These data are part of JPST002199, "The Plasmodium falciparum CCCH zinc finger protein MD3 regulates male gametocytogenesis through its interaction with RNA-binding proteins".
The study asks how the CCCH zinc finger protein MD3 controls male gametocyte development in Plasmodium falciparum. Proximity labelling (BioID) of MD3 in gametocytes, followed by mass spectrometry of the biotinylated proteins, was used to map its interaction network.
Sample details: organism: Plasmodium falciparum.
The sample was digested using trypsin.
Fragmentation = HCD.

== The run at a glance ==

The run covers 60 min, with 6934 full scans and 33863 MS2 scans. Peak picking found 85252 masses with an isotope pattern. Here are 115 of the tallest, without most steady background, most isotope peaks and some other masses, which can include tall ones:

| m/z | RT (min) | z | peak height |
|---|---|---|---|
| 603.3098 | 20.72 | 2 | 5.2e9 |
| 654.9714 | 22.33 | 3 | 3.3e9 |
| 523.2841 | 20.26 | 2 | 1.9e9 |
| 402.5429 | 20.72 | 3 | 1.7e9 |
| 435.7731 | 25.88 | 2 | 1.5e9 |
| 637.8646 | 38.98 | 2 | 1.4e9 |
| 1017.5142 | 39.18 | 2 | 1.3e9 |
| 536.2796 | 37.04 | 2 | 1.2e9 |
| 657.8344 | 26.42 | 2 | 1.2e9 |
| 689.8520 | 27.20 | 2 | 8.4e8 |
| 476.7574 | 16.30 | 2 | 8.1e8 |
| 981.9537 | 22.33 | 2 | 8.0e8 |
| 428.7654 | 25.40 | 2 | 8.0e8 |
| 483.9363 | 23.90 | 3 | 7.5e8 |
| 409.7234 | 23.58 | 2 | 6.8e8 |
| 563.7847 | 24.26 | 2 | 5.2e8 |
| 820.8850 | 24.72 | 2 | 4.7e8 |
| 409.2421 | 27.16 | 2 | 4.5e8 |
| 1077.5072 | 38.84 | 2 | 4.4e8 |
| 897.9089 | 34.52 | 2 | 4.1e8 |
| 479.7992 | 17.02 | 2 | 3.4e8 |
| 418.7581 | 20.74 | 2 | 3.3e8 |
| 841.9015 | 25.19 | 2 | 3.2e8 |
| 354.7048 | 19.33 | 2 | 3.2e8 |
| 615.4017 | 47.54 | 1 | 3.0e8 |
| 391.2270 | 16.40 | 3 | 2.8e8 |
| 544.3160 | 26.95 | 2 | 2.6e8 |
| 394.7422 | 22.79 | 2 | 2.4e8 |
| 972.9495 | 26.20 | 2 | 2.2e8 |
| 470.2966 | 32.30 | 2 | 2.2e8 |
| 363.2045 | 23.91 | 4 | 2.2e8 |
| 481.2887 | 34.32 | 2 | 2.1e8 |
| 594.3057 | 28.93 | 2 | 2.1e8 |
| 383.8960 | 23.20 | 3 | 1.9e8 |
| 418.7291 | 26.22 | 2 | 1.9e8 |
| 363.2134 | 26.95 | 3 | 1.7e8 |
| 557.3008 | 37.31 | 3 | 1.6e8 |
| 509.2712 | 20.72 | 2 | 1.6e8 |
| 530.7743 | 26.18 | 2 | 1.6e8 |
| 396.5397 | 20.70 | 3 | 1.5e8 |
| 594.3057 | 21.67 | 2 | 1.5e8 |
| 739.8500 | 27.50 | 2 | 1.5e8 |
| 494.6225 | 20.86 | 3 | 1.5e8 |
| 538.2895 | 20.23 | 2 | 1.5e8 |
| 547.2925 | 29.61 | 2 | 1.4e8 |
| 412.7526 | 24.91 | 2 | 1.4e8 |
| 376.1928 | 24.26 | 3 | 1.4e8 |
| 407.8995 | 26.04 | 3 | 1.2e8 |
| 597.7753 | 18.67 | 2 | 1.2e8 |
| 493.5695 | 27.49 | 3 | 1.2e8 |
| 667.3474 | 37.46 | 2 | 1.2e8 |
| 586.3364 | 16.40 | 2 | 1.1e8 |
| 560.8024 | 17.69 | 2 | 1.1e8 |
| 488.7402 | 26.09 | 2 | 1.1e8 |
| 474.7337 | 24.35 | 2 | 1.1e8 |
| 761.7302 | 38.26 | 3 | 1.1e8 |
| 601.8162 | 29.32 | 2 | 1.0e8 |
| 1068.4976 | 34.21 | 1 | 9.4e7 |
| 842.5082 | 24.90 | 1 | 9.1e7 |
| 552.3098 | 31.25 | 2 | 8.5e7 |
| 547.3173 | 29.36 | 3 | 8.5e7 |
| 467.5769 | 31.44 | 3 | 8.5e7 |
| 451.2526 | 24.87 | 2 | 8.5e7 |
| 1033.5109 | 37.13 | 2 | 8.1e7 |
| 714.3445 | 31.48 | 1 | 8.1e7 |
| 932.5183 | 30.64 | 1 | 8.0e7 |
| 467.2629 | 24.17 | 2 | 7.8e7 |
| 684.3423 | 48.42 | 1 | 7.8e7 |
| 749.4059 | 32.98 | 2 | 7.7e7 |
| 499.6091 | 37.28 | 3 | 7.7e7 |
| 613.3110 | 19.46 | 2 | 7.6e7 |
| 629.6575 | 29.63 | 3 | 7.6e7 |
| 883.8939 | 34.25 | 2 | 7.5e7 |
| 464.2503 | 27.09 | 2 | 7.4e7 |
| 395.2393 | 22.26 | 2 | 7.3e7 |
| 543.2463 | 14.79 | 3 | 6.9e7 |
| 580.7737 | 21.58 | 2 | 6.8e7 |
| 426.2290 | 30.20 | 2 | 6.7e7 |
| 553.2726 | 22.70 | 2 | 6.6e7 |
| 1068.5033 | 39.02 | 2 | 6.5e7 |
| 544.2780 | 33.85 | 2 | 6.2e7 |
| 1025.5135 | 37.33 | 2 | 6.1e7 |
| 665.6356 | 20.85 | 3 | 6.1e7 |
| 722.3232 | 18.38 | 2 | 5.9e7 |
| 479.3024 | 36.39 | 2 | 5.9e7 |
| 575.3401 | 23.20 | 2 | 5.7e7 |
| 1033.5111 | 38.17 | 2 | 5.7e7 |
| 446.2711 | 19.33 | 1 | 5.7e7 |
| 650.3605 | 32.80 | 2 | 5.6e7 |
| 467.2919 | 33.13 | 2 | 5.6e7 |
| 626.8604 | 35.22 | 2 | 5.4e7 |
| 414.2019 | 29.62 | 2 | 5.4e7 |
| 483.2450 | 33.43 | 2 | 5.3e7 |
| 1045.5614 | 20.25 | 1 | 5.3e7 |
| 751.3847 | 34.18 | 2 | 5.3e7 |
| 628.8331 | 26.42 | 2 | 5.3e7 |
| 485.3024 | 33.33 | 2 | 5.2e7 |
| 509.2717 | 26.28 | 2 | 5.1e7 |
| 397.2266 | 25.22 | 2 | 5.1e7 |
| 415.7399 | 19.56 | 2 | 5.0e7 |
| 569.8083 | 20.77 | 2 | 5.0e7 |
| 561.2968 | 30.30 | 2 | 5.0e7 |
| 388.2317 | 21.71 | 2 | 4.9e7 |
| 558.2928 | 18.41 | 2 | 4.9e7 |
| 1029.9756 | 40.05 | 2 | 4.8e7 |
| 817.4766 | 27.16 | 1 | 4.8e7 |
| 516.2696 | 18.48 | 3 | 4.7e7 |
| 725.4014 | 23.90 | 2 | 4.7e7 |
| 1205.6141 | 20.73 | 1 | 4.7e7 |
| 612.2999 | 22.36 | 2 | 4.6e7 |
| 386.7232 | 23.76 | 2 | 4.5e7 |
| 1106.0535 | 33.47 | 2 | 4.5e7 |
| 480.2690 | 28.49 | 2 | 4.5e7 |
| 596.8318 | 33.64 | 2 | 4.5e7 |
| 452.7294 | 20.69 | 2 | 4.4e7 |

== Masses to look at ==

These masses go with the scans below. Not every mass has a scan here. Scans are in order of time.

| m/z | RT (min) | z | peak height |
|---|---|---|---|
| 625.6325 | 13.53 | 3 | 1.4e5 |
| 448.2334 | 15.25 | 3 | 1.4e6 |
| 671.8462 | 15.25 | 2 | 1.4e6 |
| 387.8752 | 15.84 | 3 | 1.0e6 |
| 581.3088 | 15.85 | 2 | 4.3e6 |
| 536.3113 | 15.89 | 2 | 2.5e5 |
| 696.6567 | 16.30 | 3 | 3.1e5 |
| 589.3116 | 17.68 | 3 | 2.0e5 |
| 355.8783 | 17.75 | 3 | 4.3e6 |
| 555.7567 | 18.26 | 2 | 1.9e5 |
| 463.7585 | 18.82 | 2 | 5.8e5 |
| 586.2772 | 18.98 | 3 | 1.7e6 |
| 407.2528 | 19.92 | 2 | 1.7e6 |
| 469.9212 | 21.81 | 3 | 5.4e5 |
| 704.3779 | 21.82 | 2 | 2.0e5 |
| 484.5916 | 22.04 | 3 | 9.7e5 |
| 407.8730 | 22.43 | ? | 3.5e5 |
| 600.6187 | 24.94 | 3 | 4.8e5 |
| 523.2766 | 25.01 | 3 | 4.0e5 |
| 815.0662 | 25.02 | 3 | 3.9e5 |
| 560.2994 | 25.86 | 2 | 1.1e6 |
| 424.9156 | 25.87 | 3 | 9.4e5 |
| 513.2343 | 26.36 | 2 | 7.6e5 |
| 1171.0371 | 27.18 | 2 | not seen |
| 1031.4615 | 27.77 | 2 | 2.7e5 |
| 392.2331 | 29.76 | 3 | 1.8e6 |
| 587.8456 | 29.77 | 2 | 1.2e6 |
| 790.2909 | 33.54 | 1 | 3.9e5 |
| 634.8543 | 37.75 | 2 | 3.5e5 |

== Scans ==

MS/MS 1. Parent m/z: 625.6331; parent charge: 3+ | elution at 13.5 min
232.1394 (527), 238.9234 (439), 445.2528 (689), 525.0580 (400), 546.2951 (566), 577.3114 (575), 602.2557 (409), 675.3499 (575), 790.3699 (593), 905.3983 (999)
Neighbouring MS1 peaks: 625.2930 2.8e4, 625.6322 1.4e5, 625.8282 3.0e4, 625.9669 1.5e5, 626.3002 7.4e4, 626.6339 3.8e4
Proposed peptides: {"KKNLENNEDDETNVGR": 0.90}
Annotated peaks: 232.1394 y2, 445.2528 y4, 546.2951 y5, 675.3499 y6, 790.3699 y7, 905.3983 y8

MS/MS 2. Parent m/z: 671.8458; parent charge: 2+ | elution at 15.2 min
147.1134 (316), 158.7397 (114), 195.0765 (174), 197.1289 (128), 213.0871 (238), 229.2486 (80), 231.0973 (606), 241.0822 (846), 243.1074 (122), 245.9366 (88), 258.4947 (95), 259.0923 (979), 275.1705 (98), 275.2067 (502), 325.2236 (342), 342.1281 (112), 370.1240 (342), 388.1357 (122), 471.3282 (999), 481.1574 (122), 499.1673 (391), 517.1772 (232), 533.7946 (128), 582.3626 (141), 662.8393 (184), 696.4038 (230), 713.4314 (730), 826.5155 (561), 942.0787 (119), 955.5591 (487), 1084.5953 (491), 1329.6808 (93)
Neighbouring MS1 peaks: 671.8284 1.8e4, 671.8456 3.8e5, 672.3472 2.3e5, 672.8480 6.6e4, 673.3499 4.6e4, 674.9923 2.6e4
Proposed peptides: {"EEEEINQPVKK": 0.99}
Annotated peaks: 147.1134 y1, 197.1289 internal PV, 231.0973 a2, 241.0822 b2-H2O, 243.1074 internal NQ, 259.0923 b2, 275.2067 y2, 325.2236 internal PVK, 370.1240 b3-H2O, 388.1357 b3, 471.3282 y4, 499.1673 b4-H2O, 517.1772 b4, 533.7946 y9-H2O^2+, 582.3626 y5-NH3, 662.8393 p-H2O^2+, 696.4038 y6-NH3, 713.4314 y6, 826.5155 y7, 955.5591 y8, 1084.5953 y9

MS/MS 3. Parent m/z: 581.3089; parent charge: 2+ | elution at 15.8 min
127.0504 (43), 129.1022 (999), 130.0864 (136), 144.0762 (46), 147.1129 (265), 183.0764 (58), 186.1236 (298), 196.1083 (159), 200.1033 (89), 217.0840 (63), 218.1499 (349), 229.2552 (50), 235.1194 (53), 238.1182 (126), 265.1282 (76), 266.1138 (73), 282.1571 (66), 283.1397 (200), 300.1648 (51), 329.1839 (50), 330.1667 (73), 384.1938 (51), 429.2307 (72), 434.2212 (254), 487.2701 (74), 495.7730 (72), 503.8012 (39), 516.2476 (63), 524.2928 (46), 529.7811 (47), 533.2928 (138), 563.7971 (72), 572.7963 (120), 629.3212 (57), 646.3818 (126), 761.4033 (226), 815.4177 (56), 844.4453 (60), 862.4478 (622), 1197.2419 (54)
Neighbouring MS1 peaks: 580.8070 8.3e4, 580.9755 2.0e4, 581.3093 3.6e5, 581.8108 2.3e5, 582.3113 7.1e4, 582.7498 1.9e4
Proposed peptides: {"NGKTDIVSEAK": 0.99}
Annotated peaks: 129.1022 y1-H2O, 130.0864 y1-NH3, 144.0762 a2, 147.1129 y1, 186.1236 internal GK, 218.1499 y2, 282.1571 b3-H2O, 283.1397 b3-NH3, 300.1648 b3, 329.1839 y3-H2O, 330.1667 y3-NH3, 384.1938 b4-NH3, 429.2307 internal TDIV, 434.2212 y4, 487.2701 y9-NH3^2+, 495.7730 y9^2+, 516.2476 b5, 524.2928 y10^2+, 533.2928 y5, 572.7963 p-NH3^2+, 629.3212 b6, 646.3818 y6, 761.4033 y7, 815.4177 b8, 844.4453 y8-H2O, 862.4478 y8

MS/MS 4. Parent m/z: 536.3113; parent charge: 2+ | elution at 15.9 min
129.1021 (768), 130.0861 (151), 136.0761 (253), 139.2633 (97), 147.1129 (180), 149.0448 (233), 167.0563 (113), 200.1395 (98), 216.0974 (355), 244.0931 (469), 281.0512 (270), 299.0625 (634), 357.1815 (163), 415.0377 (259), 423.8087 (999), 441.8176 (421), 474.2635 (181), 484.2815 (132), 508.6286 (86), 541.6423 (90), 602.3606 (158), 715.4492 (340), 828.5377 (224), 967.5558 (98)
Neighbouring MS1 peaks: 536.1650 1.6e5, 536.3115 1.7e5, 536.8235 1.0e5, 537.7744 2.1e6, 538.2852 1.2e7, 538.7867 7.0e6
Proposed peptides: {"NEIIKNNVK": 0.99}
Annotated peaks: 129.1021 y1-H2O, 130.0861 y1-NH3, 147.1129 y1, 216.0974 a2, 244.0931 b2, 357.1815 b3, 474.2635 y4, 602.3606 y5, 715.4492 y6, 828.5377 y7

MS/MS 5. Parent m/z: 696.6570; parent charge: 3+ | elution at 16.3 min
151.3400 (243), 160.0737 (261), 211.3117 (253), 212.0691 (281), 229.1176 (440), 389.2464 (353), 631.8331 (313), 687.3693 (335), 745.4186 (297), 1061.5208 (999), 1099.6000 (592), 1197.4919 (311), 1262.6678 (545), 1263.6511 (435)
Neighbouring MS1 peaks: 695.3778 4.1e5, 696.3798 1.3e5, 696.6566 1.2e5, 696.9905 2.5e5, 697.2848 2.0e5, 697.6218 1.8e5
Proposed peptides: {"IDNNNDNNISNDENINKK": 0.60}
Annotated peaks: 229.1176 b2, 389.2464 y3, 745.4186 y6, 1061.5208 y9

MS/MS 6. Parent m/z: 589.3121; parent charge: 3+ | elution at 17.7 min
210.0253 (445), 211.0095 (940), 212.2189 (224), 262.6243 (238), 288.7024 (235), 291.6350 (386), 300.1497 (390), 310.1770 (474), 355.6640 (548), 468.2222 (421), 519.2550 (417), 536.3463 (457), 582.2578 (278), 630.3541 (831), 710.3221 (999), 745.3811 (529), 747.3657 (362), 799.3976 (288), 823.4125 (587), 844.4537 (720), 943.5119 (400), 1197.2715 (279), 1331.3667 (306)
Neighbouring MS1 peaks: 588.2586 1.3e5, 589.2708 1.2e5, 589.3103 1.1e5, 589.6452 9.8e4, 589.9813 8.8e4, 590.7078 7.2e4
Proposed peptides: {"HASTANQLVVDGPSKGGK": 0.90}
Annotated peaks: 291.6350 b6^2+, 355.6640 b7^2+, 468.2222 b5, 582.2578 b6, 630.3541 y7, 710.3221 b7, 745.3811 y8, 823.4125 b8, 844.4537 y9, 943.5119 y10

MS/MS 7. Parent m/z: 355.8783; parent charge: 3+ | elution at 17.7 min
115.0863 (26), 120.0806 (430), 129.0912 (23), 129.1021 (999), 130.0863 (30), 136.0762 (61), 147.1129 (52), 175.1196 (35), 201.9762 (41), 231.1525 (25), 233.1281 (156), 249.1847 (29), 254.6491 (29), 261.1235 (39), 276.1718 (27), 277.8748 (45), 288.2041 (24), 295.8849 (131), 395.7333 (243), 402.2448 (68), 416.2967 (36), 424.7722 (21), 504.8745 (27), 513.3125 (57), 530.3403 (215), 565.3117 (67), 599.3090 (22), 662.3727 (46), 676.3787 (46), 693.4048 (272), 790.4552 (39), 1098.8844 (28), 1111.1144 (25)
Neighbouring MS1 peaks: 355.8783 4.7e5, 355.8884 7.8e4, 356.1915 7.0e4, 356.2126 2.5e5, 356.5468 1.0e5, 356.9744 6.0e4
Proposed peptides: unknown

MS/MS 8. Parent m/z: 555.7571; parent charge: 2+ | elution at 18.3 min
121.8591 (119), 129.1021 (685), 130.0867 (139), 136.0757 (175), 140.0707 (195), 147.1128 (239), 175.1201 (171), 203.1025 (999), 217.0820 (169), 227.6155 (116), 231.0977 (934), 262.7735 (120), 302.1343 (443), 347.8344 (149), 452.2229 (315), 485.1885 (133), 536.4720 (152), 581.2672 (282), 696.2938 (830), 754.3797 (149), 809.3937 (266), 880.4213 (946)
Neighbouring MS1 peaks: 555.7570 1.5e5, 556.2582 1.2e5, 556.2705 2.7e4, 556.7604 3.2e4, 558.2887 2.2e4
Proposed peptides: {"TEAIDEYNR": 0.99}
Annotated peaks: 136.0757 imm(Y), 175.1201 y1, 203.1025 a2, 231.0977 b2, 302.1343 b3, 452.2229 y3, 581.2672 y4, 696.2938 y5, 809.3937 y6, 880.4213 y7

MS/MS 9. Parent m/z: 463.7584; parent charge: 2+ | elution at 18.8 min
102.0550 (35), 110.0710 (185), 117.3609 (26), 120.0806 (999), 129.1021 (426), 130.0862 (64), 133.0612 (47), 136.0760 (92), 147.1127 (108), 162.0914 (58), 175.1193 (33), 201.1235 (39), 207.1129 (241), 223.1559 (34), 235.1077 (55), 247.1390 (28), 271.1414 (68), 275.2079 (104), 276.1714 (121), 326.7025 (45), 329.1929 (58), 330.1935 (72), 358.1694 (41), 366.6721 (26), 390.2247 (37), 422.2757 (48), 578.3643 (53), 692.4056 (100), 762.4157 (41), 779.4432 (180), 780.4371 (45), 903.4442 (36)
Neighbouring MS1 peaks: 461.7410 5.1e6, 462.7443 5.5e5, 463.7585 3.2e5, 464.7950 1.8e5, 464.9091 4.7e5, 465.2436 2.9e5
Proposed peptides: {"FSNGVFKK": 0.99}
Annotated peaks: 120.0806 imm(F), 129.1021 y1-H2O, 130.0862 y1-NH3, 147.1127 y1, 207.1129 a2, 235.1077 b2, 271.1414 internal NGV, 275.2079 y2, 276.1714 internal FK, 358.1694 internal SNGV, 390.2247 y7^2+, 422.2757 y3, 578.3643 y5, 692.4056 y6, 762.4157 y7-NH3, 779.4432 y7

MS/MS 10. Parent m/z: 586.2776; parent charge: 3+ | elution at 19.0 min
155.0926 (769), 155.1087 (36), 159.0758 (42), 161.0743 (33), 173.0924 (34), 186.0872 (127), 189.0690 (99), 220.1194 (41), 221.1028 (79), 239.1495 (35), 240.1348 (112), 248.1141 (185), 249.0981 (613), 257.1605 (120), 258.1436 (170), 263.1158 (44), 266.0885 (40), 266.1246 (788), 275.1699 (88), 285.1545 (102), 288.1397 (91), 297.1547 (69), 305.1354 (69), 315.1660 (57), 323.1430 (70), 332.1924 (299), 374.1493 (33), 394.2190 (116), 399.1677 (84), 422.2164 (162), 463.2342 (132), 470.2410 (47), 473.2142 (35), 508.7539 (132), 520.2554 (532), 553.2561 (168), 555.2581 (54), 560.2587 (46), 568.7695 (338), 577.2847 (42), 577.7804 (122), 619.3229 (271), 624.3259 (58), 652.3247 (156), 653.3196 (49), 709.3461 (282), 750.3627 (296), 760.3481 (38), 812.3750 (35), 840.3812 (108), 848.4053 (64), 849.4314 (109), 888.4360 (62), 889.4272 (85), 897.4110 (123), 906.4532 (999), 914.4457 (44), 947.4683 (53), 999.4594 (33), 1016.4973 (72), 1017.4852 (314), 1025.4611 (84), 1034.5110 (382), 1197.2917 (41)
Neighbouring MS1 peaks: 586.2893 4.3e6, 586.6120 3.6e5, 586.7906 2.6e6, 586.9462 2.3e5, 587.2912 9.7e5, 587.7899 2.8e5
Proposed peptides: {"GPQGSQGERGADGEVGQK": 0.60}
Annotated peaks: 257.1605 y2-H2O, 258.1436 y2-NH3, 275.1699 y2, 315.1660 y3-NH3, 332.1924 y3, 508.7539 y10^2+, 555.2581 b6, 709.3461 y14^2+, 897.4110 b9, 999.4594 y10-NH3, 1016.4973 y10, 1025.4611 b11

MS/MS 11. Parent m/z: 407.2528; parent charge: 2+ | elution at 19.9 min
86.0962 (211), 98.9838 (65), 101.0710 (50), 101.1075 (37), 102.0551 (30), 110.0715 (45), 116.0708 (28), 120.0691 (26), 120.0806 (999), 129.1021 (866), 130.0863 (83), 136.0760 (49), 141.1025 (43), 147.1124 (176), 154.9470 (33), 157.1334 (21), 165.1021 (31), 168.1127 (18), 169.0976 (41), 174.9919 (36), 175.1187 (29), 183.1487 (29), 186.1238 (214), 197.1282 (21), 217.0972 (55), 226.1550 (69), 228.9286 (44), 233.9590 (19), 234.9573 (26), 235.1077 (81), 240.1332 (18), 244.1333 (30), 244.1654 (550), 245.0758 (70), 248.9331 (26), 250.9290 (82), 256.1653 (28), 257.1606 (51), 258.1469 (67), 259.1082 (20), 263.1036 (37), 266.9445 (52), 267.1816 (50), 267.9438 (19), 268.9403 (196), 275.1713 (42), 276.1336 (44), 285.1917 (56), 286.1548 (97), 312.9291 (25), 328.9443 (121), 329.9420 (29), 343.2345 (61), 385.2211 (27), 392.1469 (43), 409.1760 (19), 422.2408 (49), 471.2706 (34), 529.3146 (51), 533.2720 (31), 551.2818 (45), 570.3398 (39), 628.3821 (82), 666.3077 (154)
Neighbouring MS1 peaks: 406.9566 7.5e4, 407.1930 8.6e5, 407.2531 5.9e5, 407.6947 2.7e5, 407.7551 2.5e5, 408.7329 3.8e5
Proposed peptides: {"GKVWVPK": 0.99}
Annotated peaks: 101.1075 imm(K), 129.1021 y1-H2O, 130.0863 y1-NH3, 147.1124 y1, 168.1127 b2-H2O, 169.0976 b2-NH3, 186.1238 b2, 226.1550 y2-H2O, 244.1654 y2, 267.1816 b3-H2O, 285.1917 b3, 343.2345 y3, 385.2211 internal VWV, 471.2706 b4, 529.3146 y4, 570.3398 b5, 628.3821 y5

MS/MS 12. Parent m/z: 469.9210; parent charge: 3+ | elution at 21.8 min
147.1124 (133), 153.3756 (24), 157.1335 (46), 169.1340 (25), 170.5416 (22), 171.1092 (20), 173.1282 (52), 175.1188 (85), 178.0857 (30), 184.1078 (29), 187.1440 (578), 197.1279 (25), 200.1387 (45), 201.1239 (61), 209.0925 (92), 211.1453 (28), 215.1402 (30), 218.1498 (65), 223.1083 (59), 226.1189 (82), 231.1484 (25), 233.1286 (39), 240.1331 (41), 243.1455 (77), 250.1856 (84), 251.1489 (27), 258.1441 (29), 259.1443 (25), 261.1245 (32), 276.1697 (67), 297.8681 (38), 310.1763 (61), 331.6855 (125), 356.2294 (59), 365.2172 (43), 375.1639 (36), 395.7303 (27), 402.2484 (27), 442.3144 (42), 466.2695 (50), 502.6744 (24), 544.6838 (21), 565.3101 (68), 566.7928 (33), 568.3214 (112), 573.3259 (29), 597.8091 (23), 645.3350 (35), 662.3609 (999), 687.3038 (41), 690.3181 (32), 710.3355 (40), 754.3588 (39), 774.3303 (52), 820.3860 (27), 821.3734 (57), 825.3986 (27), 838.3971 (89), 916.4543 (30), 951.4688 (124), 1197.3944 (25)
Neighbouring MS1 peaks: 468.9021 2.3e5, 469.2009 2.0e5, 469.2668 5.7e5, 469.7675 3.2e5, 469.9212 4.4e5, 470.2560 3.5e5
Proposed peptides: {"TINKIQEDTFAK": 0.99}
Annotated peaks: 147.1124 y1, 187.1440 a2, 197.1279 b2-H2O, 200.1387 y2-H2O, 201.1239 y2-NH3, 215.1402 b2, 218.1498 y2, 356.2294 internal INK, 365.2172 y3, 466.2695 y4, 645.3350 y11-NH3^2+, 710.3355 y6, 820.3860 y7-H2O, 821.3734 y7-NH3, 838.3971 y7, 951.4688 y8

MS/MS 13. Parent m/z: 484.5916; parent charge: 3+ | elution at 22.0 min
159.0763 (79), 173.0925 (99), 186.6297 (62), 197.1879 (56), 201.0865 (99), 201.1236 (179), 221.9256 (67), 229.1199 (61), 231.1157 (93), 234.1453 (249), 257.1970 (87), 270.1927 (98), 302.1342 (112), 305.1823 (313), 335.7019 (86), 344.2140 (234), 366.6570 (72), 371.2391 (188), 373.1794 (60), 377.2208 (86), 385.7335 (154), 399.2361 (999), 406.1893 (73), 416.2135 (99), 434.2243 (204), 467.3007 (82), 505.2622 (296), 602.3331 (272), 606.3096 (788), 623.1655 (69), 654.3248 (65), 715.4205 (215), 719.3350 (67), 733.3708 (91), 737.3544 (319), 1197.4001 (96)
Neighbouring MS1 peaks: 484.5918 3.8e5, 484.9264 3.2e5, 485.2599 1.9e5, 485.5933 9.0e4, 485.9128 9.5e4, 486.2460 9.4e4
Proposed peptides: {"KKMVDIMTAEASK": 0.99}
Annotated peaks: 159.0763 internal AS, 173.0925 internal TA, 201.0865 internal AE, 201.1236 internal DI-CO, 229.1199 internal DI, 231.1157 internal MV, 234.1453 y2, 257.1970 b2, 302.1342 internal TAE, 305.1823 y3, 416.2135 y4-H2O, 434.2243 y4, 505.2622 y5, 602.3331 b5, 606.3096 y6, 715.4205 b6, 719.3350 y7-H2O, 737.3544 y7

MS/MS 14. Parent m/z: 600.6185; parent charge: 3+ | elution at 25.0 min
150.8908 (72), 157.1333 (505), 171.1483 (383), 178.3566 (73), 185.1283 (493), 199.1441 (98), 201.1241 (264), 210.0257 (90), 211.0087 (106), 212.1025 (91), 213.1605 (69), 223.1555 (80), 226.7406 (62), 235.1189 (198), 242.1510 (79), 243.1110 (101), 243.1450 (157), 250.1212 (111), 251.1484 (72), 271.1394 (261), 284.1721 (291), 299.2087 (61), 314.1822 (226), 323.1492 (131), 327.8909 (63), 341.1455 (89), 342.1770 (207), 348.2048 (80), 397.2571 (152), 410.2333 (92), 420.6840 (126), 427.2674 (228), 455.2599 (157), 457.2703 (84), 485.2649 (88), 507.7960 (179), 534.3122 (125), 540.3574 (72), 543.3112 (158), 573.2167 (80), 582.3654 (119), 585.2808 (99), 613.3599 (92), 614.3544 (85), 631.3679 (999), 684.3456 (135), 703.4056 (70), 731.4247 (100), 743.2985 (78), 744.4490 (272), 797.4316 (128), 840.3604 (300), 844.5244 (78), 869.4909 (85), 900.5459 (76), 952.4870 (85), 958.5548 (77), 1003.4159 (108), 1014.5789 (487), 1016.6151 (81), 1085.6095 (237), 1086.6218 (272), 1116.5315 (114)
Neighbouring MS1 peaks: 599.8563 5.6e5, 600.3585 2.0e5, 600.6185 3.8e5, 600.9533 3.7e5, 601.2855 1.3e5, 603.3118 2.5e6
Proposed peptides: {"VVANHYIYPNESYCK": 0.85}
Annotated peaks: 171.1483 a2, 199.1441 b2, 250.1212 y2, 420.6840 y7^2+, 684.3456 b6, 743.2985 y6, 797.4316 b7, 840.3604 y7, 1003.4159 y8

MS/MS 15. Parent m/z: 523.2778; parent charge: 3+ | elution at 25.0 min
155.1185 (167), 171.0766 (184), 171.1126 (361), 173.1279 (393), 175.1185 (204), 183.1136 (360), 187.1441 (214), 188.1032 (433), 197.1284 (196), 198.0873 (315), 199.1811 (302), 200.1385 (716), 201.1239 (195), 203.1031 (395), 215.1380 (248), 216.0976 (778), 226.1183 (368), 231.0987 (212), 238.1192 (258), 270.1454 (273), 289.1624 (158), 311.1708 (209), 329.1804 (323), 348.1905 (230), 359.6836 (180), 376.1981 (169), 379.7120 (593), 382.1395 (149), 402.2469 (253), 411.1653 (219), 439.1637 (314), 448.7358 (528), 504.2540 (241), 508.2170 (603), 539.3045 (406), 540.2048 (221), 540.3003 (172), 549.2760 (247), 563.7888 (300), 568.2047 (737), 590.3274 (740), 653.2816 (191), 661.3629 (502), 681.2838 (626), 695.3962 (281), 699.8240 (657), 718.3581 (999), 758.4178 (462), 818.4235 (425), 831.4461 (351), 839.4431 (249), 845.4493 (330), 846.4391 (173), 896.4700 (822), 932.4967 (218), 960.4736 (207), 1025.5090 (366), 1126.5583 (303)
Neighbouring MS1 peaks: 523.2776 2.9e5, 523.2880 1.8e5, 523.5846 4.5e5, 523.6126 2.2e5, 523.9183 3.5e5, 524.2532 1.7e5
Proposed peptides: {"NTLITEGGSGVHLNR": 0.99}
Annotated peaks: 175.1185 y1, 188.1032 a2, 198.0873 b2-H2O, 216.0976 b2, 289.1624 y2, 311.1708 b3-H2O, 329.1804 b3, 402.2469 y3, 448.7358 y9^2+, 504.2540 y10-H2O^2+, 539.3045 y4, 563.7888 y11^2+, 695.3962 y6, 839.4431 y8, 896.4700 y9, 1025.5090 y10, 1126.5583 y11

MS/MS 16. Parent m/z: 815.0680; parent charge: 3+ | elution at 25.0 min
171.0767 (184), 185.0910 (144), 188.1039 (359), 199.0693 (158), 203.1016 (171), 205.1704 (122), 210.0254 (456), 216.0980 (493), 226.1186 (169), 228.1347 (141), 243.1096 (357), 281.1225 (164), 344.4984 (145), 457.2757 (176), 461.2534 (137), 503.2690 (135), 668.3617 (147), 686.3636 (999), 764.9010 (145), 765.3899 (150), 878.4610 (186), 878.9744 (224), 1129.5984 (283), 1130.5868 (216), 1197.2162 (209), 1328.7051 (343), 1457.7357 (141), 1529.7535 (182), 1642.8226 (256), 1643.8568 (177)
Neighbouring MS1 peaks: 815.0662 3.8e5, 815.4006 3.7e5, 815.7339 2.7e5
Proposed peptides: {"NTTENQLNAEAQSEVKPQWQK": 0.90}
Annotated peaks: 185.0910 internal TT-H2O, 188.1039 a2, 199.0693 b2-NH3, 203.1016 internal TT, 216.0980 b2, 226.1186 internal PQ, 228.1347 internal LN, 243.1096 internal NQ, 461.2534 y3, 686.3636 y5, 764.9010 y13^2+, 878.4610 y15^2+, 1129.5984 y9, 1328.7051 y11, 1457.7357 y12, 1642.8226 y14

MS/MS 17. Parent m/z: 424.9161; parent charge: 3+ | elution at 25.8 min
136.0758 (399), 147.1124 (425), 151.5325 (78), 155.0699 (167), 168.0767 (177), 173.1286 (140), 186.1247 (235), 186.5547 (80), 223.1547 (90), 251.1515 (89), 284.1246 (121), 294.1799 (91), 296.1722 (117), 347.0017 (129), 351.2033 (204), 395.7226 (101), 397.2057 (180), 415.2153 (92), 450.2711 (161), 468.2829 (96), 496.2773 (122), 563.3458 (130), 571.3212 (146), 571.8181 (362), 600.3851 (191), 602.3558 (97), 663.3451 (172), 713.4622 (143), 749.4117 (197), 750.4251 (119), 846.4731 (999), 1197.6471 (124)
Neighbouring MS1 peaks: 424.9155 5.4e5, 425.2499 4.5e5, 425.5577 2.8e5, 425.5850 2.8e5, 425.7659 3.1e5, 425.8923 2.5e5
Proposed peptides: {"IQGKPGELVGFK": 0.99}
Annotated peaks: 147.1124 y1, 186.1247 internal GK, 284.1246 internal PGE, 294.1799 y2, 351.2033 y3, 397.2057 internal PGEL, 450.2711 y4, 496.2773 internal PGELV, 563.3458 y5, 571.3212 y11-H2O^2+, 571.8181 y11-NH3^2+, 749.4117 y7, 846.4731 y8

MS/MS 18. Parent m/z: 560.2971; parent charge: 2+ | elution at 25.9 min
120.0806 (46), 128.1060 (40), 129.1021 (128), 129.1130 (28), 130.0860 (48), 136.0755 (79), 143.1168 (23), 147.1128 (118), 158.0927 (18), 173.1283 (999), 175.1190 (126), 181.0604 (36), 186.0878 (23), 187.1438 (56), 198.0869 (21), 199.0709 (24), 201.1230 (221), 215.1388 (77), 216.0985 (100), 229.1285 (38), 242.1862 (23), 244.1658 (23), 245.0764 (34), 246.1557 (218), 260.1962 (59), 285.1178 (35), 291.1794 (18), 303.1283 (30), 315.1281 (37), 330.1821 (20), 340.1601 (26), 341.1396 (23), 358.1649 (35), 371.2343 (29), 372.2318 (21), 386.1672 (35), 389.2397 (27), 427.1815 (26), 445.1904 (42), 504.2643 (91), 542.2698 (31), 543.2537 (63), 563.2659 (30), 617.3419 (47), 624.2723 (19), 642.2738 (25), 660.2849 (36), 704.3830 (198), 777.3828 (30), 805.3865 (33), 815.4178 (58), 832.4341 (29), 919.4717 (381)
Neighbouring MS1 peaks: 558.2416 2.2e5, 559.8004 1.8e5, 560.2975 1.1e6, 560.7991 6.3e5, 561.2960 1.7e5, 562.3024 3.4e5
Proposed peptides: {"SISQSIDEIK": 0.99}
Annotated peaks: 129.1021 y1-H2O, 130.0860 y1-NH3, 147.1128 y1, 173.1283 a2, 198.0869 internal SQ-H2O, 201.1230 b2, 216.0985 internal SQ, 242.1862 y2-H2O, 245.0764 internal DE, 260.1962 y2, 285.1178 internal SQS-H2O, 303.1283 internal SQS, 371.2343 y3-H2O, 389.2397 y3, 445.1904 internal SIDE, 504.2643 y4, 617.3419 y5, 704.3830 y6, 815.4178 y7-NH3, 832.4341 y7, 919.4717 y8

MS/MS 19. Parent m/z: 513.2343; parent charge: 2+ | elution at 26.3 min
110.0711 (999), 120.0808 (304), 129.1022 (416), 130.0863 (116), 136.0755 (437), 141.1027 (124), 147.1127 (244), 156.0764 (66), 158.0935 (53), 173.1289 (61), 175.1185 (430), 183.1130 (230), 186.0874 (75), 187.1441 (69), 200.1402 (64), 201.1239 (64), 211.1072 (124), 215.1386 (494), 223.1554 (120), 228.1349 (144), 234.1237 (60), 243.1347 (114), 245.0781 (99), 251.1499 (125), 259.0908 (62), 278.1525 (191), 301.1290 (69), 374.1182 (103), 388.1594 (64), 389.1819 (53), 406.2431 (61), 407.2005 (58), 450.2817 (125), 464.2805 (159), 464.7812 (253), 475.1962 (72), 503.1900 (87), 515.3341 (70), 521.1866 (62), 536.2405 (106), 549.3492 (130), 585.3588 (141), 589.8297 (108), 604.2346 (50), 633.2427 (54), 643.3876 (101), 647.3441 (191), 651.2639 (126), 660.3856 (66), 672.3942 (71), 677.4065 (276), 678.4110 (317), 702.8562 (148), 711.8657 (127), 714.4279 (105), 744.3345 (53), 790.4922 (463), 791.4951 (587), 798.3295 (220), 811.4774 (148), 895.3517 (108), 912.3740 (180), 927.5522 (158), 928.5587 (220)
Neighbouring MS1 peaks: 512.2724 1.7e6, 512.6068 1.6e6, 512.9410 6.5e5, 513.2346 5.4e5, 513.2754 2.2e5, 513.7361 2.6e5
Proposed peptides: {"LNFDEEMK": 0.99}
Annotated peaks: 120.0808 imm(F), 129.1022 y1-H2O, 130.0863 y1-NH3, 147.1127 y1, 200.1402 a2, 211.1072 b2-NH3, 228.1349 b2, 278.1525 y2, 389.1819 y3-H2O, 407.2005 y3, 536.2405 y4, 633.2427 y5-H2O, 651.2639 y5, 798.3295 y6, 895.3517 y7-NH3, 912.3740 y7

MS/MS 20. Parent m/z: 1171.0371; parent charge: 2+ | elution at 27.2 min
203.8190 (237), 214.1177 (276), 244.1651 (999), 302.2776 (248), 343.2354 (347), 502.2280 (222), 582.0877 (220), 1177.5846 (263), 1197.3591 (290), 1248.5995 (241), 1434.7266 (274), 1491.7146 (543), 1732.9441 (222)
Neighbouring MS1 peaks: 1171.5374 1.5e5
Proposed peptides: {"NVSNSSNFGGEASYDNNQIVPK": 0.90}
Annotated peaks: 214.1177 b2, 244.1651 y2, 343.2354 y3, 502.2280 b5, 1177.5846 y10, 1248.5995 y11, 1491.7146 y14

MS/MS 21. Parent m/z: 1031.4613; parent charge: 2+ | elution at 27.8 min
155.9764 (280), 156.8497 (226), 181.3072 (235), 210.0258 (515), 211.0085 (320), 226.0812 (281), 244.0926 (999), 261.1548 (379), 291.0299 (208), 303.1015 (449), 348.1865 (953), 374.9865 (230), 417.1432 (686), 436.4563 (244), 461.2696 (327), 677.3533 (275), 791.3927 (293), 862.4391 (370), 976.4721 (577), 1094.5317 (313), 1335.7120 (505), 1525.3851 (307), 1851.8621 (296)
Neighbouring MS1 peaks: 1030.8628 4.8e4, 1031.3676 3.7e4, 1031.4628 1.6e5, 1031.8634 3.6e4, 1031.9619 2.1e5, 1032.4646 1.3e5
Proposed peptides: {"[Acetyl]-MENLNNDNVNANTDISNK": 0.99}
Annotated peaks: 226.0812 internal EN-H2O, 244.0926 internal EN, 261.1548 y2, 303.1015 b2, 348.1865 y3, 417.1432 b3, 461.2696 y4, 677.3533 y6, 791.3927 y7, 862.4391 y8, 976.4721 y9

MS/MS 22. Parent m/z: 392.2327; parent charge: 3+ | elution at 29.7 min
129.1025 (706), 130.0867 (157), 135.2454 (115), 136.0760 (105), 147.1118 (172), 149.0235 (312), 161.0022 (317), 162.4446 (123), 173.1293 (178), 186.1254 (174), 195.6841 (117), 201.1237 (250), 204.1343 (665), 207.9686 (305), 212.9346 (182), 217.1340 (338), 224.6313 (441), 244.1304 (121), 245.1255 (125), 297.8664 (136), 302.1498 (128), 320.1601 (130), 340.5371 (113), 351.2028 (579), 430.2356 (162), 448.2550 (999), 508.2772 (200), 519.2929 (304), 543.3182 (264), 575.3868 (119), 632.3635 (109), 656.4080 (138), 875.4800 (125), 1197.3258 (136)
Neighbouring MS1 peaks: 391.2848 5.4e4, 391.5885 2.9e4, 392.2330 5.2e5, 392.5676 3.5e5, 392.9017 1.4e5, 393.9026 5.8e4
Proposed peptides: {"VKDISLAPFGK": 0.99}
Annotated peaks: 129.1025 y1-H2O, 130.0867 y1-NH3, 147.1118 y1, 173.1293 internal IS-CO, 186.1254 y2-H2O, 201.1237 internal IS, 204.1343 y2, 224.6313 y4^2+, 244.1304 internal KD, 302.1498 internal PFG, 351.2028 y3, 448.2550 y4, 519.2929 y5, 543.3182 b5

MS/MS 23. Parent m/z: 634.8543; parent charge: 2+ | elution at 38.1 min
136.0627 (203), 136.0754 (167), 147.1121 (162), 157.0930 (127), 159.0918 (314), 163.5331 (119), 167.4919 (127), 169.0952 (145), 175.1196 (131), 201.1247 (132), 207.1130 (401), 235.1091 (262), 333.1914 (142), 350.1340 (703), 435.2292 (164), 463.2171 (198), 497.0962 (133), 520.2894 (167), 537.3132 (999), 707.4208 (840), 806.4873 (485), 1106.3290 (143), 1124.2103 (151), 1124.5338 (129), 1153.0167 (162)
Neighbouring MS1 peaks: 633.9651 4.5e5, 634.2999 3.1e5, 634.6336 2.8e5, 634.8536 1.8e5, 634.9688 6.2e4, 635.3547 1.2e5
Proposed peptides: {"SFDLVGIPPAPR": 0.99}
Annotated peaks: 169.0952 internal PA, 175.1196 y1, 207.1130 a2, 235.1091 b2, 350.1340 b3, 463.2171 b4, 520.2894 y5-NH3, 537.3132 y5, 707.4208 y7, 806.4873 y8

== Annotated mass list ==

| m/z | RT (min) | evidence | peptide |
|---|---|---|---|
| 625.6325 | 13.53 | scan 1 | KKNLENNEDDETNVGR |
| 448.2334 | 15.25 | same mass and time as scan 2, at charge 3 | EEEEINQPVKK |
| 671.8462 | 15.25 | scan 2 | EEEEINQPVKK |
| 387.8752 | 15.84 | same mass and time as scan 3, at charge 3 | NGKTDIVSEAK |
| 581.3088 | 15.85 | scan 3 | NGKTDIVSEAK |
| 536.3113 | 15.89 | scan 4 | NEIIKNNVK |
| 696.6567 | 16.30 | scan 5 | IDNNNDNNISNDENINKK (uncertain) |
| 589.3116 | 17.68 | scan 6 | HASTANQLVVDGPSKGGK |
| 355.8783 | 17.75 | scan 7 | unlabelled |
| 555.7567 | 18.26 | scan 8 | TEAIDEYNR |
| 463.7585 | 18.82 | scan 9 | FSNGVFKK |
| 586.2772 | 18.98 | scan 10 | GPQGSQGERGADGEVGQK (uncertain) |
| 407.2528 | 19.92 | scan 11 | GKVWVPK |
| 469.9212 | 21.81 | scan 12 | TINKIQEDTFAK |
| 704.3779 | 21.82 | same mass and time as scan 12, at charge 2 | TINKIQEDTFAK |
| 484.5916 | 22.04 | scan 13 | KKMVDIMTAEASK |
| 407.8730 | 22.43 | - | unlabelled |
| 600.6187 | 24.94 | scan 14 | VVANHYIYPNESYCK |
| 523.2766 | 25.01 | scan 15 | NTLITEGGSGVHLNR |
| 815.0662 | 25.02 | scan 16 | NTTENQLNAEAQSEVKPQWQK |
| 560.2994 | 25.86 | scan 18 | SISQSIDEIK |
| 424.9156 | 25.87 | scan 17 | IQGKPGELVGFK |
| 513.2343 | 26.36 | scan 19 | LNFDEEMK |
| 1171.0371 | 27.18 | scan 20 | NVSNSSNFGGEASYDNNQIVPK |
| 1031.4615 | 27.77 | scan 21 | [Acetyl]-MENLNNDNVNANTDISNK |
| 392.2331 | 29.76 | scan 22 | VKDISLAPFGK |
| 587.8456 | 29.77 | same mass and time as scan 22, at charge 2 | VKDISLAPFGK |
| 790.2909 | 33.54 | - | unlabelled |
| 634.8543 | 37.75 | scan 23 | SFDLVGIPPAPR |